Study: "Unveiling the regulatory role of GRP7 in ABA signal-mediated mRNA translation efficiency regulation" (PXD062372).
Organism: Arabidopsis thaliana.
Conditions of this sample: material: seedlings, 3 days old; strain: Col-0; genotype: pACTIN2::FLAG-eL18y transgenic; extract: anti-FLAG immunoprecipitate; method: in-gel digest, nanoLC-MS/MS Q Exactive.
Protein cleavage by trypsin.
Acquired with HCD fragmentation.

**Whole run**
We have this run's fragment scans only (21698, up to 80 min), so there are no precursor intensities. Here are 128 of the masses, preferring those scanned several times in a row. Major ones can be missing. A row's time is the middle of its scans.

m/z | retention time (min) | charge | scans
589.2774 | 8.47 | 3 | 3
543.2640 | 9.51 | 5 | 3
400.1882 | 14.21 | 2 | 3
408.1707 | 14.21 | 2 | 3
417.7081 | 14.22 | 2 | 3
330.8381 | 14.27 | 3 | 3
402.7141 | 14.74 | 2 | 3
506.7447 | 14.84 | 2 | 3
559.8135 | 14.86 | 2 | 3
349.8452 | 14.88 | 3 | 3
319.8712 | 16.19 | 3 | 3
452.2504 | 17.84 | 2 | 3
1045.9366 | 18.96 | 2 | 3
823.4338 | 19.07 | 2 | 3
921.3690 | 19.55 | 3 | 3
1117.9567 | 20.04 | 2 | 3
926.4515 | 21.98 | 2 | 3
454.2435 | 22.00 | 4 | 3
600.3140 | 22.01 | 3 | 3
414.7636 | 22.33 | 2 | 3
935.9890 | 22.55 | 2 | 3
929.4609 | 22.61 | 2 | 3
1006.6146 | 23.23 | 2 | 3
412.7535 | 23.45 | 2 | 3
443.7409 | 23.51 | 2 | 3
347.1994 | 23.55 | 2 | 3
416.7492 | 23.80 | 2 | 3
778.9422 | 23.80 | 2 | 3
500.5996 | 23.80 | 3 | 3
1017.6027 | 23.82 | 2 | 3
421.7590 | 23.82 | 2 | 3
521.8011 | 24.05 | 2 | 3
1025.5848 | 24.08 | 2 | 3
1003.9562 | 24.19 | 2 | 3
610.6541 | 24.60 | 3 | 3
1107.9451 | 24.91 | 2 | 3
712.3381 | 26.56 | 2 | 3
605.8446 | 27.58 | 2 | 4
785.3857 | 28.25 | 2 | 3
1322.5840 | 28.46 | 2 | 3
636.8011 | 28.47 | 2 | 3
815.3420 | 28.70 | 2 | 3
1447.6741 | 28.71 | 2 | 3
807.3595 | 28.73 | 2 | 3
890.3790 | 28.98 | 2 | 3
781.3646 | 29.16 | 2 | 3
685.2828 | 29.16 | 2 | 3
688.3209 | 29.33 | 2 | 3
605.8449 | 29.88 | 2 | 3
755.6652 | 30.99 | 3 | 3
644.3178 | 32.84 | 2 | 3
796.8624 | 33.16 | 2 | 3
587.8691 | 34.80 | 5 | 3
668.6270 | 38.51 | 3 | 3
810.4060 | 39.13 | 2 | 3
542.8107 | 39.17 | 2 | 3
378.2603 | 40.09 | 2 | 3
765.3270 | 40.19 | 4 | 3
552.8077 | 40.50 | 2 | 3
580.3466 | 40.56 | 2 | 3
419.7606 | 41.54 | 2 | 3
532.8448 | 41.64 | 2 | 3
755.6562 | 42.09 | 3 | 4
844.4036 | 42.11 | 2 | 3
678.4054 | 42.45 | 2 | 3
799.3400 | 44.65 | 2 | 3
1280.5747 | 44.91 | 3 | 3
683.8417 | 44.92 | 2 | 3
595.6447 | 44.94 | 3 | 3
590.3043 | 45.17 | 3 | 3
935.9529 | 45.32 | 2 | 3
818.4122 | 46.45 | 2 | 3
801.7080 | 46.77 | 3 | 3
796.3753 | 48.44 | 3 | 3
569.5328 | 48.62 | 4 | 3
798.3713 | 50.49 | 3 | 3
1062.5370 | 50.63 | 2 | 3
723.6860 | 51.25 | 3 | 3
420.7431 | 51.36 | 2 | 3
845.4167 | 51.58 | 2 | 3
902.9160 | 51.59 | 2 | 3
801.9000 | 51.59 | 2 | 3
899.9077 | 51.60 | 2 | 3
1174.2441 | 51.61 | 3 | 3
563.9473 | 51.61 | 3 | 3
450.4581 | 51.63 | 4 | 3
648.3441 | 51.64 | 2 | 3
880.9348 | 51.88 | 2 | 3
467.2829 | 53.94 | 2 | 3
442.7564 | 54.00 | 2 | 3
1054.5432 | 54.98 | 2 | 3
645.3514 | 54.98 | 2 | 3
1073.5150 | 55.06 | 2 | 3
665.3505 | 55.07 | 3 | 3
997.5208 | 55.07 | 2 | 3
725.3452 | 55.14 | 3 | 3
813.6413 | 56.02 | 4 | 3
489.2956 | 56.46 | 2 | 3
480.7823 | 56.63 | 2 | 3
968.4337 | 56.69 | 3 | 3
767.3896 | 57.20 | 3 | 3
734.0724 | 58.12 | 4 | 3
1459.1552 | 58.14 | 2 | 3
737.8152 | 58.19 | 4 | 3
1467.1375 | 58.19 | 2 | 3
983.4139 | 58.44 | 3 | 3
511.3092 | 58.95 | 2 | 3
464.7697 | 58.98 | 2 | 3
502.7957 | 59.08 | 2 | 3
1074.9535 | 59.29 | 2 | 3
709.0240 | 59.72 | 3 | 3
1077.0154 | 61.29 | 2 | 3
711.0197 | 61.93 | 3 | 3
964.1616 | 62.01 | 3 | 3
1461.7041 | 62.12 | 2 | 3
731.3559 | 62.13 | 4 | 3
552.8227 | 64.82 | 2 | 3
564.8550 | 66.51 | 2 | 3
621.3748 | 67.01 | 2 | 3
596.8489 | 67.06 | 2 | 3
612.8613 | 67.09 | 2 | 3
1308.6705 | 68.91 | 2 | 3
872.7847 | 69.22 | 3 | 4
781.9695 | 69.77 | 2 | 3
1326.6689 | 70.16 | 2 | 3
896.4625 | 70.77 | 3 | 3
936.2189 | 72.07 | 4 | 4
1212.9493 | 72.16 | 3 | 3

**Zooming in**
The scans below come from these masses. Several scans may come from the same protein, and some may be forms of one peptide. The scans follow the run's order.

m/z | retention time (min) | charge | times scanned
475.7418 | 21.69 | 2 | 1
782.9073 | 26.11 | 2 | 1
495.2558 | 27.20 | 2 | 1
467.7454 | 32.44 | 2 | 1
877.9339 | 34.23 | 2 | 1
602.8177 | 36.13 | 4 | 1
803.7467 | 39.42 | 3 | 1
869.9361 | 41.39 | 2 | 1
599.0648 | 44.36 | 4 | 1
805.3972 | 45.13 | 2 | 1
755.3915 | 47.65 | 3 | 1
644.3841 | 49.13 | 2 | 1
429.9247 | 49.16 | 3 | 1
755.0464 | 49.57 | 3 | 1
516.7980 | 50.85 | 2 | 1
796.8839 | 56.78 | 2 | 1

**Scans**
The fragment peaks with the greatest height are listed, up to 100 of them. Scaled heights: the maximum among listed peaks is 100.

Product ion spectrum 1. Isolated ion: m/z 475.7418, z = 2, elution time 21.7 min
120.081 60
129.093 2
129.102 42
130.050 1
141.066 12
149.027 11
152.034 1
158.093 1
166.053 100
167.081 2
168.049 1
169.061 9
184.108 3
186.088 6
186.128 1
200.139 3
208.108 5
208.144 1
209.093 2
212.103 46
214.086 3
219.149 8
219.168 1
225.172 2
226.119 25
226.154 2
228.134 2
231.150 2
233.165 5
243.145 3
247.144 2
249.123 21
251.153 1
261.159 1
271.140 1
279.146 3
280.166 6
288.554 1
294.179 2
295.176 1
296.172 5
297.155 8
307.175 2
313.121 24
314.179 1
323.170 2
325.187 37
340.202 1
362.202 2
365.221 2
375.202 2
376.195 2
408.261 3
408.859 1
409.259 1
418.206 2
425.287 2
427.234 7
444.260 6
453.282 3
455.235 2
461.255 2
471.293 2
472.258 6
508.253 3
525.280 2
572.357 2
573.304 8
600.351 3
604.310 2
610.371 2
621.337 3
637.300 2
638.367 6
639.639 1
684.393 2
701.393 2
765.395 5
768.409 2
Rank 1: ANKPNLFM(ox), near certain
From: Large ribosomal subunit protein eL20y (RPL18AB, P51418) (or a close relative)
Annotated peaks:
| m/z | ion |
|---|---|
| 120.08 | imm(F) |
| 158.09 | a2 |
| 166.05 | y1 |
| 169.06 | b2-NH3 |
| 184.11 | internal PN-CO |
| 186.09 | b2 |
| 200.14 | internal NL-CO |
| 212.10 | internal PN |
| 226.15 | internal KP |
| 228.13 | internal NL |
| 233.17 | internal LF-CO |
| 243.15 | internal NK |
| 249.12 | y2-CH4SO |
| 261.16 | internal LF |
| 296.17 | b3-H2O |
| 297.16 | b3-NH3 |
| 313.12 | y2 |
| 314.18 | b3 |
| 325.19 | internal PNL |
| 375.20 | internal NLF |
| 453.28 | internal KPNL |
| 472.26 | internal PNLF |
| 508.25 | b5-NH3 |
| 525.28 | b5 |
| 573.30 | y5-CH4SO |
| 610.37 | a6 |
| 621.34 | b6-NH3 |
| 637.30 | y5 |
| 638.37 | b6 |
| 701.39 | y6-CH4SO |
| 765.40 | y6 |
| 768.41 | b7-NH3 |

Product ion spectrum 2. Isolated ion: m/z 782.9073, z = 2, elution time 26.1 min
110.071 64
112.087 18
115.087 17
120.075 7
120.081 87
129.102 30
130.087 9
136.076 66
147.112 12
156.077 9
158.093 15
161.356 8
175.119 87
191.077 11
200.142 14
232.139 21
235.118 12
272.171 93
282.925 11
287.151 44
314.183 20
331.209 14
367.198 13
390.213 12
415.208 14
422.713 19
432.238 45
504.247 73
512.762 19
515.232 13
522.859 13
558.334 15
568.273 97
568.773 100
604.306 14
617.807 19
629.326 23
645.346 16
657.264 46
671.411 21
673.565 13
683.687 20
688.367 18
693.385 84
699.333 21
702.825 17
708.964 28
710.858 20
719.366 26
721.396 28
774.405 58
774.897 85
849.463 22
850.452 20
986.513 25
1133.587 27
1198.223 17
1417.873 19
Rank 1: GAFRFHQYQVVGR, near certain
From: Large ribosomal subunit protein eL20y (RPL18AB, P51418)
Annotated peaks:
| m/z | ion |
|---|---|
| 110.07 | imm(H) |
| 112.09 | imm(R-NH3) |
| 120.08 | imm(F) |
| 136.08 | imm(Y) |
| 158.09 | y1-NH3 |
| 175.12 | y1 |
| 232.14 | y2 |
| 314.18 | y3-NH3 |
| 331.21 | y3 |
| 415.21 | b4-NH3 |
| 422.71 | b7^2 |
| 432.24 | b4 |
| 504.25 | b8^2 |
| 558.33 | y5 |
| 568.27 | b9^2 |
| 568.77 | b9^2 iso1 |
| 617.81 | b10^2 |
| 645.35 | y10^2 |
| 699.33 | b6-NH3 |
| 721.40 | y6 |
| 774.41 | precursor-NH3^2 |
| 849.46 | y7 |
| 986.51 | y8 |
| 1133.59 | y9 |

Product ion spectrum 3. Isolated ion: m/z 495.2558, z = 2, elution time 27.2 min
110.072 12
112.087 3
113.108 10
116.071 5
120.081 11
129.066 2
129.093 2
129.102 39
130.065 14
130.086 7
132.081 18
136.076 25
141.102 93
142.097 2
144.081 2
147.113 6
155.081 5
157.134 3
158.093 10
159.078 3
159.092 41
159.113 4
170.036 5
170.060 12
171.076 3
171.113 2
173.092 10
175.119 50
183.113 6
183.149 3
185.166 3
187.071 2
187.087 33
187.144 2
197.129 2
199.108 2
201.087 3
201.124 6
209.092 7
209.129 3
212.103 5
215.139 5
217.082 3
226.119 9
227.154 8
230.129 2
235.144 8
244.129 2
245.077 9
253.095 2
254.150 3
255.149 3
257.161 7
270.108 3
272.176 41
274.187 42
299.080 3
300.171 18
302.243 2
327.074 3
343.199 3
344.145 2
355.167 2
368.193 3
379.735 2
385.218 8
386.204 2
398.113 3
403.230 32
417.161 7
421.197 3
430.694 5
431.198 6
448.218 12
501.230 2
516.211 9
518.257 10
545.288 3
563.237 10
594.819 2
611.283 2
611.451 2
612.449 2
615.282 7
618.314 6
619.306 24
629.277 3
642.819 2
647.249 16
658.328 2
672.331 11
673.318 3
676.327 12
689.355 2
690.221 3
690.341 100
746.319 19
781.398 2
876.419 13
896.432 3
Rank 1: LWATN(deam)EVR, near certain
From: Large ribosomal subunit protein eL20y (RPL18AB, P51418)
Annotated peaks:
| m/z | ion |
|---|---|
| 112.09 | imm(R-NH3) |
| 155.08 | internal AT-H2O |
| 158.09 | y1-NH3 |
| 159.09 | imm(W) |
| 173.09 | internal AT |
| 175.12 | y1 |
| 217.08 | internal TN(deam) |
| 245.08 | internal N(deam)E |
| 257.16 | y2-NH3 |
| 272.18 | a2 |
| 274.19 | y2 |
| 300.17 | b2 |
| 344.15 | internal N(deam)EV |
| 385.22 | y3-H2O |
| 386.20 | y3-NH3 |
| 403.23 | y3 |
| 417.16 | internal ATN(deam)E |
| 501.23 | y4-NH3 |
| 518.26 | y4 |
| 619.31 | y5 |
| 672.33 | y6-H2O |
| 673.32 | y6-NH3 |
| 690.34 | y6 |
| 876.42 | y7 |

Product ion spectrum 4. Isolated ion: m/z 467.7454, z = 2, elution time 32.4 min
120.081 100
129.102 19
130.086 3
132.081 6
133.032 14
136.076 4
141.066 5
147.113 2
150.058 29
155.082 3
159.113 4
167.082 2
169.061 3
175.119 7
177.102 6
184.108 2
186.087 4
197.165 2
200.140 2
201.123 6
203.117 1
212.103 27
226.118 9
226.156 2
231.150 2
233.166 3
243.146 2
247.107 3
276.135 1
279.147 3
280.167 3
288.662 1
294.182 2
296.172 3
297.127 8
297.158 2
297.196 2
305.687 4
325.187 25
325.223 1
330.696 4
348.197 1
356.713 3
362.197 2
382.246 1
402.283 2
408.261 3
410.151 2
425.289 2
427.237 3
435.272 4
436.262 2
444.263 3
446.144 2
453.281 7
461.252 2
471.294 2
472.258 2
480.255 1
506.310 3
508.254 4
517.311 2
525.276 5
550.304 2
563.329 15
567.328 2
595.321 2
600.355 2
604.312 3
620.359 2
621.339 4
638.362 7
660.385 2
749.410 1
Against scan 1, the neutral mass is about 15.99 Da lighter. Recurring here: scan 1's b2, b5 and b6. Shifted by that mass: that scan's y1 to 150.06, y2 to 297.13.
Rank 1: ANKPNLFM, very likely
From: Large ribosomal subunit protein eL20y (RPL18AB, P51418) (or a close relative)
Annotated peaks:
| m/z | ion |
|---|---|
| 120.08 | imm(F) |
| 150.06 | y1 |
| 169.06 | b2-NH3 |
| 184.11 | internal PN-CO |
| 186.09 | b2 |
| 212.10 | internal PN |
| 226.16 | internal KP |
| 243.15 | internal NK |
| 296.17 | b3-H2O |
| 297.13 | y2 |
| 297.16 | b3-NH3 |
| 325.19 | internal PNL |
| 453.28 | internal KPNL |
| 472.26 | internal PNLF |
| 508.25 | b5-NH3 |
| 525.28 | b5 |
| 621.34 | b6-NH3 |
| 638.36 | b6 |

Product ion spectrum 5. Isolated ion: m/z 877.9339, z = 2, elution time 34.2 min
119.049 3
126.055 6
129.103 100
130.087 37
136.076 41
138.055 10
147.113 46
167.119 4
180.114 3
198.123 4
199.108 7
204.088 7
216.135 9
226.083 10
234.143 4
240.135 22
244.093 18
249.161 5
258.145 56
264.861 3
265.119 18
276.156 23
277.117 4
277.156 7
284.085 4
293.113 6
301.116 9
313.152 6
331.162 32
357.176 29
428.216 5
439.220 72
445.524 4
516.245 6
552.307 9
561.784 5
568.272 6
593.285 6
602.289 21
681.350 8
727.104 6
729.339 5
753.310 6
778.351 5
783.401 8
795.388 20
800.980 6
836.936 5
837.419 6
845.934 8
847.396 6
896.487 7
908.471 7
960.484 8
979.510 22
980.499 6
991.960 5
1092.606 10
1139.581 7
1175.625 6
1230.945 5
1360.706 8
Rank 1: KSN(deam)GQM(ox)LAINEIYEK, near certain
From: Large ribosomal subunit protein eL20y (RPL18AB, P51418)
Annotated peaks:
| m/z | ion |
|---|---|
| 129.10 | y1-H2O |
| 130.09 | y1-NH3 |
| 136.08 | imm(Y) |
| 147.11 | y1 |
| 198.12 | b2-H2O |
| 199.11 | b2-NH3 |
| 216.14 | b2 |
| 226.08 | internal NE-H2O |
| 244.09 | internal NE |
| 249.16 | internal IY-CO |
| 258.15 | y2-H2O |
| 265.12 | internal YE-CO |
| 276.16 | y2 |
| 277.16 | internal IY |
| 293.11 | internal YE |
| 301.12 | internal N(deam)GQ |
| 313.15 | b3-H2O |
| 331.16 | b3 |
| 357.18 | internal INE |
| 428.22 | internal AINE |
| 439.22 | y3 |
| 516.25 | b5 |
| 552.31 | y4 |
| 593.29 | b11-H2O^2 |
| 602.29 | b11^2 |
| 681.35 | y5 |
| 783.40 | b8-CH4SO |
| 795.39 | y6 |
| 845.93 | precursor-CH4SO^2 |
| 847.40 | b8 |
| 896.49 | b9-CH4SO |
| 908.47 | y7 |
| 960.48 | b9 |
| 979.51 | y8 |
| 1092.61 | y9 |
| 1175.63 | y10-CH4SO |
| 1360.71 | y12-CH4SO |

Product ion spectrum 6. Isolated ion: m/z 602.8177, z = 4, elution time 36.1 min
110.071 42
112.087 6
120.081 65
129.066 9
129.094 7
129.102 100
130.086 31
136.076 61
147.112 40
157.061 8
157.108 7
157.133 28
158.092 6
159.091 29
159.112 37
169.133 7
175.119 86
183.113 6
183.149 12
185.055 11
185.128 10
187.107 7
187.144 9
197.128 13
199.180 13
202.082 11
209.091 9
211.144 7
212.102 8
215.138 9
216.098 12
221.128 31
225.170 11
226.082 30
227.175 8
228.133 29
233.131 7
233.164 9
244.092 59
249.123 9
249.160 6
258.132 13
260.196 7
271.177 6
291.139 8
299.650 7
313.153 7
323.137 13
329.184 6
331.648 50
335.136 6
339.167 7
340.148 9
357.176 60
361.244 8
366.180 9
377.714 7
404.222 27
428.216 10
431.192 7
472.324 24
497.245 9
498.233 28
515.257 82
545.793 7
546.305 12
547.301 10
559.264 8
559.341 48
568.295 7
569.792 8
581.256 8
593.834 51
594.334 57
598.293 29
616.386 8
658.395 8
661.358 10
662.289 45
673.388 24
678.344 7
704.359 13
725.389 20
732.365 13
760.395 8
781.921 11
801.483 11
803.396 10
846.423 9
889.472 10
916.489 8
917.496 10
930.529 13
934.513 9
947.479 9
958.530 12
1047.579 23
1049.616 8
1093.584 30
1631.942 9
Rank 1: KSNGQM(ox)LAINEIYEKNPTTIK, near certain
From: Large ribosomal subunit protein eL20y (RPL18AB, P51418)
Annotated peaks:
| m/z | ion |
|---|---|
| 129.10 | y1-H2O |
| 130.09 | y1-NH3 |
| 136.08 | imm(Y) |
| 147.11 | y1 |
| 249.12 | b5-H2O^2 |
| 258.13 | b5^2 |
| 260.20 | y2 |
| 313.15 | b3-NH3 |
| 323.14 | b6-NH3^2 |
| 331.65 | b6^2 |
| 339.17 | internal INE-H2O |
| 357.18 | internal INE |
| 361.24 | y3 |
| 428.22 | internal AINE |
| 497.25 | b5-H2O |
| 498.23 | b5-NH3 |
| 515.26 | b5 |
| 547.30 | y9^2 |
| 559.34 | y5 |
| 598.29 | b6-CH4SO |
| 662.29 | b6 |
| 673.39 | y6 |
| 725.39 | y12^2 |
| 781.92 | y13^2 |
| 801.48 | y7 |
| 846.42 | b8 |
| 930.53 | y8 |
| 1093.58 | y9 |
Another precursor seems to contribute: RIFEGEALLR (2+), giving y1 175.12, y4 472.32, b4 546.31, b6 732.37, b8 916.49, y9 1047.58

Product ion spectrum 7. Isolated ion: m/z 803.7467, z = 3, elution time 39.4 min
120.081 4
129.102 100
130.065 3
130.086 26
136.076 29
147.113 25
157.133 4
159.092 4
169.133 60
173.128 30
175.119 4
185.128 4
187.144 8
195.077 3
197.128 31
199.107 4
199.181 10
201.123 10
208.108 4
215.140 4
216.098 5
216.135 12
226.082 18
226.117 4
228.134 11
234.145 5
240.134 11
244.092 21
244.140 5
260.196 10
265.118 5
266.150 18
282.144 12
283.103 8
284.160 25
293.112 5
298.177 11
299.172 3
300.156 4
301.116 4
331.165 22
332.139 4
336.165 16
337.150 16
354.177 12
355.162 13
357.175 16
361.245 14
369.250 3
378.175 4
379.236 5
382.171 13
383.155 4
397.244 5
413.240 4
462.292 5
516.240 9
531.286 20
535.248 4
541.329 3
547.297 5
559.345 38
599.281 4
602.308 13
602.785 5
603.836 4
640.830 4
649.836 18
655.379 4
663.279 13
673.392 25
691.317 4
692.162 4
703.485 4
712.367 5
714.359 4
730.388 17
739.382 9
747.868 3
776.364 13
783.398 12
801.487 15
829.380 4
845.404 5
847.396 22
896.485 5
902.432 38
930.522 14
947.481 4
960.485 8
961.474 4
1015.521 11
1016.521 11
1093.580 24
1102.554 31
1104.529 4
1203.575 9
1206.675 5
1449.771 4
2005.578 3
Compared with scan 6, the neutral mass is about 0.98 Da heavier. Recurring here: scan 6's y2, y3, y5, y6, y7, y8, y9 and y9^2. Shifted by that mass, divided by the ion's charge: that scan's b5 to 516.24, b6 to 663.28, b6^2 to 332.14, b8 to 847.40.
Rank 1: KSN(deam)GQM(ox)LAINEIYEKNPTTIK, very likely
From: Large ribosomal subunit protein eL20y (RPL18AB, P51418)
Annotated peaks:
| m/z | ion |
|---|---|
| 129.10 | y1-H2O |
| 130.09 | y1-NH3 |
| 136.08 | imm(Y) |
| 147.11 | y1 |
| 199.11 | b2-NH3 |
| 216.14 | b2 |
| 260.20 | y2 |
| 282.14 | internal PTT-H2O |
| 299.17 | internal AIN |
| 300.16 | internal PTT |
| 301.12 | internal N(deam)GQ |
| 331.17 | b3 |
| 332.14 | b6^2 |
| 357.18 | internal INE |
| 361.25 | y3 |
| 413.24 | internal PTTI |
| 462.29 | y4 |
| 516.24 | b5 |
| 535.25 | internal YEKN |
| 541.33 | y5-H2O |
| 547.30 | y9^2 |
| 559.35 | y5 |
| 599.28 | b6-CH4SO |
| 603.84 | y10^2 |
| 649.84 | b12-H2O^2 |
| 655.38 | y6-H2O |
| 663.28 | b6 |
| 673.39 | y6 |
| 712.37 | b7-CH4SO |
| 776.36 | b7 |
| 783.40 | b8-CH4SO |
| 801.49 | y7 |
| 829.38 | b8-H2O |
| 847.40 | b8 |
| 896.49 | b9-CH4SO |
| 930.52 | y8 |
| 960.49 | b9 |
| 1093.58 | y9 |
| 1203.58 | b11 |
| 1206.68 | y10 |
| 1449.77 | y12 |

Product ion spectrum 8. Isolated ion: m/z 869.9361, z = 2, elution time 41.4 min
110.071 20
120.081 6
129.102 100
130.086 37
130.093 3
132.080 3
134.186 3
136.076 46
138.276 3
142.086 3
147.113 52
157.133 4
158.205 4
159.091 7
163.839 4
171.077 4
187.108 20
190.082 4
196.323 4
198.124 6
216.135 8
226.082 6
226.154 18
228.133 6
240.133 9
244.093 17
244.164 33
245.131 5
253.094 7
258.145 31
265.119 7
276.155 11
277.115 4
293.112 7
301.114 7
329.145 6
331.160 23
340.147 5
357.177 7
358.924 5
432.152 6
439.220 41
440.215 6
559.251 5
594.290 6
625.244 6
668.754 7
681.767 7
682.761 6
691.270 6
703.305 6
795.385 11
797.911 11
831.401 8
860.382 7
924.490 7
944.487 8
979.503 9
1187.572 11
Relative to scan 5, the neutral mass is about 16.00 Da lighter. The peaks in common include scan 5's b2, b3, y1, y2, y3, y6 and y8. Shifted by that mass, divided by the ion's charge: scan 5's b8 to 831.40, b9 to 944.49, b11^2 to 594.29.
Rank 1: KSN(deam)GQMLAINEIYEK, near certain
From: Large ribosomal subunit protein eL20y (RPL18AB, P51418)
Annotated peaks:
| m/z | ion |
|---|---|
| 129.10 | y1-H2O |
| 130.09 | y1-NH3 |
| 136.08 | imm(Y) |
| 147.11 | y1 |
| 198.12 | b2-H2O |
| 216.14 | b2 |
| 226.08 | internal NE-H2O |
| 228.13 | internal IN |
| 244.09 | internal NE |
| 245.13 | internal ML |
| 258.15 | y2-H2O |
| 265.12 | internal YE-CO |
| 276.16 | y2 |
| 293.11 | internal YE |
| 301.11 | internal N(deam)GQ |
| 331.16 | b3 |
| 357.18 | internal INE |
| 432.15 | internal N(deam)GQM |
| 439.22 | y3 |
| 594.29 | b11^2 |
| 795.39 | y6 |
| 831.40 | b8 |
| 944.49 | b9 |
| 979.50 | y8 |
| 1187.57 | b11 |

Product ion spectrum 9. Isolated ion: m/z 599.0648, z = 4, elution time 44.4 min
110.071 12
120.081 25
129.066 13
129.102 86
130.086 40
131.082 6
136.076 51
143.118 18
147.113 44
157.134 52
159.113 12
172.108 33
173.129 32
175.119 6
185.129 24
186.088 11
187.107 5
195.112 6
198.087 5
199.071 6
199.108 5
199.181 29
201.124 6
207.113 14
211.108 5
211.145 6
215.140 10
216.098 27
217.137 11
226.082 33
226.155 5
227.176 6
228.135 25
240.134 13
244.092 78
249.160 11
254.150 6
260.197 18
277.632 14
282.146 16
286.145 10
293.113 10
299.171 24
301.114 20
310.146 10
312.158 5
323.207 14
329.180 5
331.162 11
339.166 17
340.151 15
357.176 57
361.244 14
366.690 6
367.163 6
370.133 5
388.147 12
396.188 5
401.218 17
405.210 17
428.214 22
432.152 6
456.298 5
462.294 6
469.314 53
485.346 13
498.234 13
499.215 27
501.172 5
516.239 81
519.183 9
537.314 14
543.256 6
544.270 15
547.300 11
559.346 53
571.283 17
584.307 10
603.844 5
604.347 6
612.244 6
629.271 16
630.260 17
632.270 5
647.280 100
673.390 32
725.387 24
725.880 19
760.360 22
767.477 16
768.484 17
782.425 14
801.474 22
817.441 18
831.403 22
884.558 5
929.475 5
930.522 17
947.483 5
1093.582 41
Against scan 7, the neutral mass is about 15.99 Da lighter. The peaks in common include that scan's y4, y5, y6, y7, y8, y9, y9^2 and y10^2. Shifted by that mass: scan 7's b6 to 647.28, b7 to 760.36, b8 to 831.40.
Rank 1: KSN(deam)GQMLAINEIYEKNPTTIK, very likely
From: Large ribosomal subunit protein eL20y (RPL18AB, P51418)
Annotated peaks:
| m/z | ion |
|---|---|
| 129.10 | y1-H2O |
| 130.09 | y1-NH3 |
| 136.08 | imm(Y) |
| 147.11 | y1 |
| 199.11 | b2-NH3 |
| 260.20 | y2 |
| 299.17 | internal AIN |
| 301.11 | internal N(deam)GQ |
| 331.16 | b3 |
| 339.17 | internal INE-H2O |
| 357.18 | internal INE |
| 361.24 | y3 |
| 388.15 | internal SN(deam)GQ |
| 428.21 | internal AINE |
| 432.15 | internal N(deam)GQM |
| 462.29 | y4 |
| 498.23 | b5-H2O |
| 499.22 | b5-NH3 |
| 516.24 | b5 |
| 547.30 | y9^2 |
| 559.35 | y5 |
| 603.84 | y10^2 |
| 604.35 | y10^2 iso1 |
| 629.27 | b6-H2O |
| 630.26 | b6-NH3 |
| 647.28 | b6 |
| 673.39 | y6 |
| 725.39 | y12^2 |
| 760.36 | b7 |
| 801.47 | y7 |
| 817.44 | y14^2 |
| 831.40 | b8 |
| 930.52 | y8 |
| 1093.58 | y9 |

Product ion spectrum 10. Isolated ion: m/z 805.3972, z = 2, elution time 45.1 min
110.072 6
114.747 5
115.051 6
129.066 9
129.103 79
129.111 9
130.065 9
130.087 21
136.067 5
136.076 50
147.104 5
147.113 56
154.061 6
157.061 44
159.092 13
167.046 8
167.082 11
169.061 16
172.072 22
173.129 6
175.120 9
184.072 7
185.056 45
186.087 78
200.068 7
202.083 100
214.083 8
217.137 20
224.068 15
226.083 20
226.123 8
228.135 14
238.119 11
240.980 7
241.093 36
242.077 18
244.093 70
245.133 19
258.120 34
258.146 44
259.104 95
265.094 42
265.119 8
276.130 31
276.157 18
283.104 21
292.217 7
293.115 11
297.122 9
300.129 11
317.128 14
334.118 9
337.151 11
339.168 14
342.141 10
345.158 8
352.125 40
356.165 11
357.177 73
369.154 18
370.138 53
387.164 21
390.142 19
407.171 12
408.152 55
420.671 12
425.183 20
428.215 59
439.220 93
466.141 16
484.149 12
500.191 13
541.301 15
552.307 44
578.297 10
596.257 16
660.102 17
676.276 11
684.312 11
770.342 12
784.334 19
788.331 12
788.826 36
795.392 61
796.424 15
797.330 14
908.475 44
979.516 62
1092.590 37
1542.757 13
Relative to scan 8, this peptide measures about 129.08 Da lighter. The peaks in common include scan 8's y1, y2, y3, y6 and y8. Moved by the same mass: scan 8's b3 to 202.08 (b2 here).
Rank 1: SNGQMLAINEIYEK, near certain
From: Large ribosomal subunit protein eL20y (RPL18AB, P51418)
Annotated peaks:
| m/z | ion |
|---|---|
| 129.10 | y1-H2O |
| 130.09 | y1-NH3 |
| 136.08 | imm(Y) |
| 147.11 | y1 |
| 172.07 | internal NG |
| 184.07 | b2-H2O |
| 185.06 | b2-NH3 |
| 186.09 | internal GQ |
| 202.08 | b2 |
| 217.14 | internal ML-CO |
| 226.08 | internal NE-H2O |
| 228.14 | internal IN |
| 241.09 | b3-H2O |
| 242.08 | b3-NH3 |
| 244.09 | internal NE |
| 245.13 | internal ML |
| 258.15 | y2-H2O |
| 259.10 | b3 |
| 265.12 | internal YE-CO |
| 276.16 | y2 |
| 293.12 | internal YE |
| 300.13 | internal NGQ |
| 317.13 | internal GQM |
| 339.17 | internal INE-H2O |
| 357.18 | internal INE |
| 369.15 | b4-H2O |
| 370.14 | b4-NH3 |
| 387.16 | b4 |
| 428.22 | internal AINE |
| 439.22 | y3 |
| 500.19 | b5-H2O |
| 552.31 | y4 |
| 684.31 | b7-H2O |
| 795.39 | y6 |
| 908.48 | y7 |
| 979.52 | y8 |
| 1092.59 | y9 |

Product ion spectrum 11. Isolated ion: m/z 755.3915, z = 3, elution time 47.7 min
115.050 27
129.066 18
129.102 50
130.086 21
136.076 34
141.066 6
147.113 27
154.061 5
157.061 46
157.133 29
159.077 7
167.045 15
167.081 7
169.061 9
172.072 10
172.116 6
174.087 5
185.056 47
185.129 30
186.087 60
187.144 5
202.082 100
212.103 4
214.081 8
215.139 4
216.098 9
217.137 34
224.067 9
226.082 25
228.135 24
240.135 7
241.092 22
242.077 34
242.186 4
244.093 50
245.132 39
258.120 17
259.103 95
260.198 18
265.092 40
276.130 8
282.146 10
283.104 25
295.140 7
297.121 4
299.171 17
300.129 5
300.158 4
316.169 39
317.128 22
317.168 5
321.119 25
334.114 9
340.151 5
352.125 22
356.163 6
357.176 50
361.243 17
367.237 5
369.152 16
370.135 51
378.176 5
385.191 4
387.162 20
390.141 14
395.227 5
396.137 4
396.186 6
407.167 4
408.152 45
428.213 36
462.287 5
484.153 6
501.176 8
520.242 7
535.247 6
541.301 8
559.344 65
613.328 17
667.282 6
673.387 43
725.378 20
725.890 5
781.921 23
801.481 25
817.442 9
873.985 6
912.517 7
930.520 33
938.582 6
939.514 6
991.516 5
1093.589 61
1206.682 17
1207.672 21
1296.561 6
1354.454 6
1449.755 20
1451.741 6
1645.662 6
Relative to scan 10, the neutral mass is about 654.37 Da heavier. Shared peaks include scan 10's b2, b3, b4 and y1. Moved by the same mass: that scan's y2 to 930.52 (y8 here), y3 to 1093.59 (y9 here), y4 to 1206.68 (y10 here), y6 to 1449.76 (y12 here).
Rank 1: SNGQMLAINEIYEKNPTTIK, near certain
From: Large ribosomal subunit protein eL20y (RPL18AB, P51418)
Annotated peaks:
| m/z | ion |
|---|---|
| 129.10 | y1-H2O |
| 130.09 | y1-NH3 |
| 136.08 | imm(Y) |
| 147.11 | y1 |
| 157.13 | internal LA-CO |
| 172.07 | internal NG |
| 174.09 | a2 |
| 185.06 | b2-NH3 |
| 185.13 | internal LA |
| 186.09 | internal GQ |
| 187.14 | internal TI-CO |
| 202.08 | b2 |
| 212.10 | internal NP |
| 215.14 | internal TI |
| 216.10 | internal NE-CO |
| 217.14 | internal ML-CO |
| 226.08 | internal NE-H2O |
| 228.14 | internal IN |
| 241.09 | b3-H2O |
| 242.08 | b3-NH3 |
| 242.19 | y2-H2O |
| 244.09 | internal NE |
| 245.13 | internal ML |
| 259.10 | b3 |
| 260.20 | y2 |
| 299.17 | internal AIN |
| 300.13 | internal NGQ |
| 316.17 | internal MLA |
| 317.13 | internal GQM |
| 357.18 | internal INE |
| 361.24 | y3 |
| 369.15 | b4-H2O |
| 370.14 | b4-NH3 |
| 387.16 | b4 |
| 428.21 | internal AINE |
| 462.29 | y4 |
| 501.18 | b5-NH3 |
| 520.24 | internal NEIY |
| 535.25 | internal YEKN |
| 559.34 | y5 |
| 673.39 | y6 |
| 725.38 | y12^2 |
| 781.92 | y13^2 |
| 801.48 | y7 |
| 817.44 | y14^2 |
| 873.99 | y15^2 |
| 912.52 | y8-H2O |
| 930.52 | y8 |
| 939.51 | y16^2 |
| 1093.59 | y9 |
| 1206.68 | y10 |
| 1449.76 | y12 |

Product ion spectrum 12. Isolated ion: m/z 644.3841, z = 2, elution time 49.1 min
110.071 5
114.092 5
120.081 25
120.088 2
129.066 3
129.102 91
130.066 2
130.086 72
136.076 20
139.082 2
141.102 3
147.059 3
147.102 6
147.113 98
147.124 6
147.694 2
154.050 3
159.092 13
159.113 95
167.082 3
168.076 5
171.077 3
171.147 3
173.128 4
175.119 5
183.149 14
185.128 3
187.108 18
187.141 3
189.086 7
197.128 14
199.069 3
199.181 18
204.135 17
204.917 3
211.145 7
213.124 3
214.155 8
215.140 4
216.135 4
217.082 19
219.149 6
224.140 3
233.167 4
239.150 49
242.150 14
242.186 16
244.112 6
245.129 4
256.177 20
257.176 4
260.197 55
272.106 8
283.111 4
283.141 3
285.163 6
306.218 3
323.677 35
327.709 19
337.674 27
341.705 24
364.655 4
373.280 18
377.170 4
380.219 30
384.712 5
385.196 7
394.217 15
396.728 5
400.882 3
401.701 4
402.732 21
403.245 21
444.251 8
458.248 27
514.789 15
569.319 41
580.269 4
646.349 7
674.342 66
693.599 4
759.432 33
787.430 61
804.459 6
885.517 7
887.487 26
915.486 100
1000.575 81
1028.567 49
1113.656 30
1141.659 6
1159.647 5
Rank 1: VRFPC(pam)IQIIK, likely
From: Large ribosomal subunit protein eL20y (RPL18AB, P51418) (or a close relative), if the peptide is right
Annotated peaks:
| m/z | ion |
|---|---|
| 120.08 | imm(F) |
| 129.10 | y1-H2O |
| 130.09 | y1-NH3 |
| 147.11 | y1 |
| 214.16 | internal IQ-CO |
| 239.15 | b2-NH3 |
| 242.15 | internal IQ |
| 242.19 | y2-H2O |
| 244.11 | internal PC(pam)-CO |
| 245.13 | internal FP |
| 256.18 | b2 |
| 260.20 | y2 |
| 272.11 | internal PC(pam) |
| 337.67 | b5^2 |
| 373.28 | y3 |
| 394.22 | b6^2 |
| 403.25 | b3 |
| 458.25 | b7^2 |
| 514.79 | b8^2 |
| 646.35 | a5 |
| 674.34 | b5 |
| 759.43 | a6 |
| 787.43 | b6 |
| 885.52 | y7 |
| 887.49 | a7 |
| 915.49 | b7 |
| 1000.58 | a8 |
| 1028.57 | b8 |
| 1113.66 | a9 |
| 1141.66 | b9 |

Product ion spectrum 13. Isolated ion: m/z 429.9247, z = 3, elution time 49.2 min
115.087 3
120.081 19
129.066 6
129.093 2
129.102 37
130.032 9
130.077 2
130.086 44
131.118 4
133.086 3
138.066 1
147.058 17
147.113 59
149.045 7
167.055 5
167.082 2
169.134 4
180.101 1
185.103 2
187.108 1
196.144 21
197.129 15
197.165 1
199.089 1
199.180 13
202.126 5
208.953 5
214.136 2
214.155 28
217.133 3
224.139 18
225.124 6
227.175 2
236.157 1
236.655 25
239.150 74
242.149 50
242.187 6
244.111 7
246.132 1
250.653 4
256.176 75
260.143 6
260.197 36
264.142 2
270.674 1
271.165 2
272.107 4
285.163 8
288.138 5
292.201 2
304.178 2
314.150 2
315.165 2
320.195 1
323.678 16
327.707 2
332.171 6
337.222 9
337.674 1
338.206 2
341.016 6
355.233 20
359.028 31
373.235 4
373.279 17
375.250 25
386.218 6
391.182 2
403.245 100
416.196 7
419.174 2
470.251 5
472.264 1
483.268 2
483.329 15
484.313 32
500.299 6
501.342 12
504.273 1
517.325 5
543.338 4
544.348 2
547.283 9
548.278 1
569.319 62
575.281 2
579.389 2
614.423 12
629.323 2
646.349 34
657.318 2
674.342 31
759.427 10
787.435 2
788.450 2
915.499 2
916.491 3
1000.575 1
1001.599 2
Rank 1: VRFPC(pam)IQIIK, very likely
From: Large ribosomal subunit protein eL20y (RPL18AB, P51418) (or a close relative)
Annotated peaks:
| m/z | ion |
|---|---|
| 120.08 | b2-NH3^2 |
| 129.10 | y1-H2O |
| 130.09 | y1-NH3 |
| 147.11 | y1 |
| 199.18 | internal II-CO |
| 202.13 | b3^2 |
| 214.16 | internal IQ-CO |
| 227.18 | internal II |
| 239.15 | b2-NH3 |
| 242.15 | internal IQ |
| 242.19 | y2-H2O |
| 244.11 | internal PC(pam)-CO |
| 250.65 | b4^2 |
| 256.18 | b2 |
| 260.14 | internal C(pam)I-CO |
| 260.20 | y2 |
| 272.11 | internal PC(pam) |
| 288.14 | internal C(pam)I |
| 304.18 | internal RF |
| 337.67 | b5^2 |
| 355.23 | internal IQI |
| 373.28 | y3 |
| 375.25 | a3 |
| 386.22 | b3-NH3 |
| 403.25 | b3 |
| 416.20 | internal C(pam)IQ |
| 419.17 | internal FPC(pam) |
| 483.27 | b4-NH3 |
| 483.33 | y4-H2O |
| 484.31 | y4-NH3 |
| 500.30 | b4 |
| 501.34 | y4 |
| 614.42 | y5 |
| 646.35 | a5 |
| 657.32 | b5-NH3 |
| 674.34 | b5 |
| 759.43 | a6 |
| 787.44 | b6 |

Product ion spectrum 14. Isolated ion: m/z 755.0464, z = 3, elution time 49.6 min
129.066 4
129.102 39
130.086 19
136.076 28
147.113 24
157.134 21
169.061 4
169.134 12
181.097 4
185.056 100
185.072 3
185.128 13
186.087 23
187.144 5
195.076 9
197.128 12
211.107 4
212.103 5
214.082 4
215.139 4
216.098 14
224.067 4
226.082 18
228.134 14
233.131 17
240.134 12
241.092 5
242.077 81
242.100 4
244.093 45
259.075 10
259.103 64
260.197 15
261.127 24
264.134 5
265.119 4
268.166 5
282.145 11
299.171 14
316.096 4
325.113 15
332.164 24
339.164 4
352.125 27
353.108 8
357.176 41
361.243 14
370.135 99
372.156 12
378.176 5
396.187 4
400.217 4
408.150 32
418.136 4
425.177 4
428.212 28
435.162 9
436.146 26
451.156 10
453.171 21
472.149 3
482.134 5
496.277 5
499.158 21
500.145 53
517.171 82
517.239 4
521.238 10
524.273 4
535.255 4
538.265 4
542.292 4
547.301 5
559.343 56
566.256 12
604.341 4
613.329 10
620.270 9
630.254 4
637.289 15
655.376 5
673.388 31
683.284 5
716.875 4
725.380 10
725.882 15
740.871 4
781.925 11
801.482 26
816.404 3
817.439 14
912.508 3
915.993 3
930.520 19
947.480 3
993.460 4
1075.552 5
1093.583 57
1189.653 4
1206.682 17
Against scan 11, this peptide measures about 1.04 Da lighter. Recurring here: that scan's y6, y7, y8, y9, y10, y12^2, y13^2 and y14^2.
Rank 1: SN(-nh3)GQM(ox)LAINEIYEKNPTTIK, likely
From: Large ribosomal subunit protein eL20y (RPL18AB, P51418), if the peptide is right
Annotated peaks:
| m/z | ion |
|---|---|
| 129.10 | y1-H2O |
| 130.09 | y1-NH3 |
| 136.08 | imm(Y) |
| 147.11 | y1 |
| 157.13 | internal LA-CO |
| 185.06 | b2 |
| 185.13 | internal LA |
| 186.09 | internal GQ |
| 187.14 | internal TI-CO |
| 197.13 | internal TI-H2O |
| 212.10 | internal NP |
| 214.08 | a3 |
| 215.14 | internal TI |
| 216.10 | internal NE-CO |
| 224.07 | b3-H2O |
| 226.08 | internal NE-H2O |
| 228.13 | internal IN |
| 233.13 | internal M(ox)L-CO |
| 242.08 | b3 |
| 244.09 | internal NE |
| 260.20 | y2 |
| 261.13 | internal M(ox)L |
| 299.17 | internal AIN |
| 332.16 | internal M(ox)LA |
| 339.16 | internal INE-H2O |
| 352.13 | b4-H2O |
| 353.11 | b4-NH3 |
| 357.18 | internal INE |
| 361.24 | y3 |
| 370.14 | b4 |
| 428.21 | internal AINE |
| 453.17 | b5-CH4SO |
| 499.16 | b5-H2O |
| 500.15 | b5-NH3 |
| 517.17 | b5 |
| 547.30 | y9^2 |
| 559.34 | y5 |
| 566.26 | b6-CH4SO |
| 630.25 | b6 |
| 637.29 | b7-CH4SO |
| 655.38 | y6-H2O |
| 673.39 | y6 |
| 683.28 | b7-H2O |
| 716.88 | y12-NH3^2 |
| 725.38 | y12^2 |
| 725.88 | y12^2 iso1 |
| 781.93 | y13^2 |
| 801.48 | y7 |
| 817.44 | y14^2 |
| 912.51 | y8-H2O |
| 930.52 | y8 |
| 993.46 | b18-H2O^2 |
| 1093.58 | y9 |
| 1189.65 | y10-NH3 |
| 1206.68 | y10 |

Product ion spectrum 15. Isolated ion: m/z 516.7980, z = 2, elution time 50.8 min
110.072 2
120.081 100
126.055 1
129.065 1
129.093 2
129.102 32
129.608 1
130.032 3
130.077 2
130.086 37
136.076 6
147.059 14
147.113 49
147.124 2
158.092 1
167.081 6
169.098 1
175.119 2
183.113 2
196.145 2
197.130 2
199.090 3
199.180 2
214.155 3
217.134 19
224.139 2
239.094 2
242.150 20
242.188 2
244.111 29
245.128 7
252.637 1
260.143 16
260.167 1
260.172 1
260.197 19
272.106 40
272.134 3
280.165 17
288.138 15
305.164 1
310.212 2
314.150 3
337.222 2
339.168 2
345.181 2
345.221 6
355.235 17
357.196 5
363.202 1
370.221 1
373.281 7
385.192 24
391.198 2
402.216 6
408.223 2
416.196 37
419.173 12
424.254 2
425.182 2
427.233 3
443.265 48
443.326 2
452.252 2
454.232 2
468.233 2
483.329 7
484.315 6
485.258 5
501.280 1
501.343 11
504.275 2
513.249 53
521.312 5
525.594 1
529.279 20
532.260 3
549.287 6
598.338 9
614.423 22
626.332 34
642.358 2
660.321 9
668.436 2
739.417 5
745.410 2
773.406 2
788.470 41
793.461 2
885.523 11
Against scan 13, this peptide measures about 255.17 Da lighter. The peaks in common include that scan's y1, y2, y3, y4 and y5. Moved by the same mass: that scan's b4 to 245.13 (b2 here), b5 to 419.17 (b3 here), b6 to 532.26 (b4 here).
Rank 1: FPC(pam)IQIIK, very likely
From: Large ribosomal subunit protein eL20y (RPL18AB, P51418) (or a close relative)
Annotated peaks:
| m/z | ion |
|---|---|
| 120.08 | imm(F) |
| 129.10 | y1-H2O |
| 130.09 | y1-NH3 |
| 147.11 | y1 |
| 214.16 | internal IQ-CO |
| 217.13 | a2 |
| 242.15 | internal IQ |
| 242.19 | y2-H2O |
| 244.11 | internal PC(pam)-CO |
| 245.13 | b2 |
| 260.14 | internal C(pam)I-CO |
| 260.20 | y2 |
| 272.11 | internal PC(pam) |
| 288.14 | internal C(pam)I |
| 355.24 | internal IQI |
| 373.28 | y3 |
| 385.19 | internal PC(pam)I |
| 416.20 | internal C(pam)IQ |
| 419.17 | b3 |
| 443.27 | y7^2 |
| 483.33 | y4-H2O |
| 484.32 | y4-NH3 |
| 501.34 | y4 |
| 513.25 | internal PC(pam)IQ |
| 529.28 | internal C(pam)IQI |
| 532.26 | b4 |
| 614.42 | y5 |
| 626.33 | internal PC(pam)IQI |
| 660.32 | b5 |
| 739.42 | internal PC(pam)IQII |
| 745.41 | a6 |
| 773.41 | b6 |
| 788.47 | y6 |
| 885.52 | y7 |

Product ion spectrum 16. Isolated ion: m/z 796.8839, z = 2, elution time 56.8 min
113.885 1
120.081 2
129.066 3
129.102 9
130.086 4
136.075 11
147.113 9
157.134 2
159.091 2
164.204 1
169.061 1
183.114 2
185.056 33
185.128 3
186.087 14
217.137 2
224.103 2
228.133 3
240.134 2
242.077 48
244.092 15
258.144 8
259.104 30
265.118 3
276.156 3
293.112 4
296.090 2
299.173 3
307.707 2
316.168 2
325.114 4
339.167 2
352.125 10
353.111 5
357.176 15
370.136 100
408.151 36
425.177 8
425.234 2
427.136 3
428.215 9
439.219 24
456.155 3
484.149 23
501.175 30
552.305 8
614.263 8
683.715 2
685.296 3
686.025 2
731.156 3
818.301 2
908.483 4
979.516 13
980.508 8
Compared with scan 10, the neutral mass is about 17.03 Da lighter. The peaks in common include scan 10's y1, y2, y3, y4, y7 and y8. Moved by the same mass: scan 10's b2 to 185.06, b3 to 242.08, b4 to 370.14.
Rank 1: SN(-nh3)GQMLAINEIYEK, likely
From: Large ribosomal subunit protein eL20y (RPL18AB, P51418), if the peptide is right
Annotated peaks:
| m/z | ion |
|---|---|
| 129.10 | y1-H2O |
| 130.09 | y1-NH3 |
| 136.08 | imm(Y) |
| 147.11 | y1 |
| 157.13 | internal LA-CO |
| 185.06 | b2 |
| 185.13 | internal LA |
| 186.09 | internal GQ |
| 228.13 | internal IN |
| 242.08 | b3 |
| 244.09 | internal NE |
| 258.14 | y2-H2O |
| 265.12 | internal YE-CO |
| 276.16 | y2 |
| 293.11 | internal YE |
| 299.17 | internal AIN |
| 316.17 | internal MLA |
| 339.17 | internal INE-H2O |
| 352.13 | b4-H2O |
| 353.11 | b4-NH3 |
| 357.18 | internal INE |
| 370.14 | b4 |
| 428.22 | internal AINE |
| 439.22 | y3 |
| 484.15 | b5-NH3 |
| 501.18 | b5 |
| 552.31 | y4 |
| 614.26 | b6 |
| 685.30 | b7 |
| 908.48 | y7 |
| 979.52 | y8 |

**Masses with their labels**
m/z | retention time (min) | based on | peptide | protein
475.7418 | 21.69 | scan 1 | ANKPNLFM(ox) | RPL18AB (or a close relative)
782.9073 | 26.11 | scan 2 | GAFRFHQYQVVGR | RPL18AB
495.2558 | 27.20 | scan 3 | LWATN(deam)EVR | RPL18AB
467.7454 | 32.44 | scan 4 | ANKPNLFM | RPL18AB (or a close relative)
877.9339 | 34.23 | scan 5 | KSN(deam)GQM(ox)LAINEIYEK | RPL18AB
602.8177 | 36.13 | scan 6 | KSNGQM(ox)LAINEIYEKNPTTIK | RPL18AB
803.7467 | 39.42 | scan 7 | KSN(deam)GQM(ox)LAINEIYEKNPTTIK | RPL18AB
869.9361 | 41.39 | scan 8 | KSN(deam)GQMLAINEIYEK | RPL18AB
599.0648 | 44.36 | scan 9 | KSN(deam)GQMLAINEIYEKNPTTIK | RPL18AB
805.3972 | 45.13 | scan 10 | SNGQMLAINEIYEK | RPL18AB
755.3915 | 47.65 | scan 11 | SNGQMLAINEIYEKNPTTIK | RPL18AB
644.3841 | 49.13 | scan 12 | VRFPC(pam)IQIIK (uncertain) | RPL18AB (or a close relative), if the peptide is right
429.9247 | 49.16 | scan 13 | VRFPC(pam)IQIIK | RPL18AB (or a close relative)
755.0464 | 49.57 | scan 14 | SN(-nh3)GQM(ox)LAINEIYEKNPTTIK (uncertain) | RPL18AB, if the peptide is right
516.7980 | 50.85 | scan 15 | FPC(pam)IQIIK | RPL18AB (or a close relative)
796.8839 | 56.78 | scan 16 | SN(-nh3)GQMLAINEIYEK (uncertain) | RPL18AB, if the peptide is right

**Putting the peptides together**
- Scans 1, 2, 3, 4, 5, 6, 7, 8, 9, 10, 11, 13 and 15: 9 peptides of Large ribosomal subunit protein eL20y (RPL18AB, P51418). These scans cover residues 2-14, 31-38, 55-75, 118-127 and 171-178 of its 178 residues. 3 of the peptides could also come from a close relative. Scans 12, 14 and 16 may belong here too.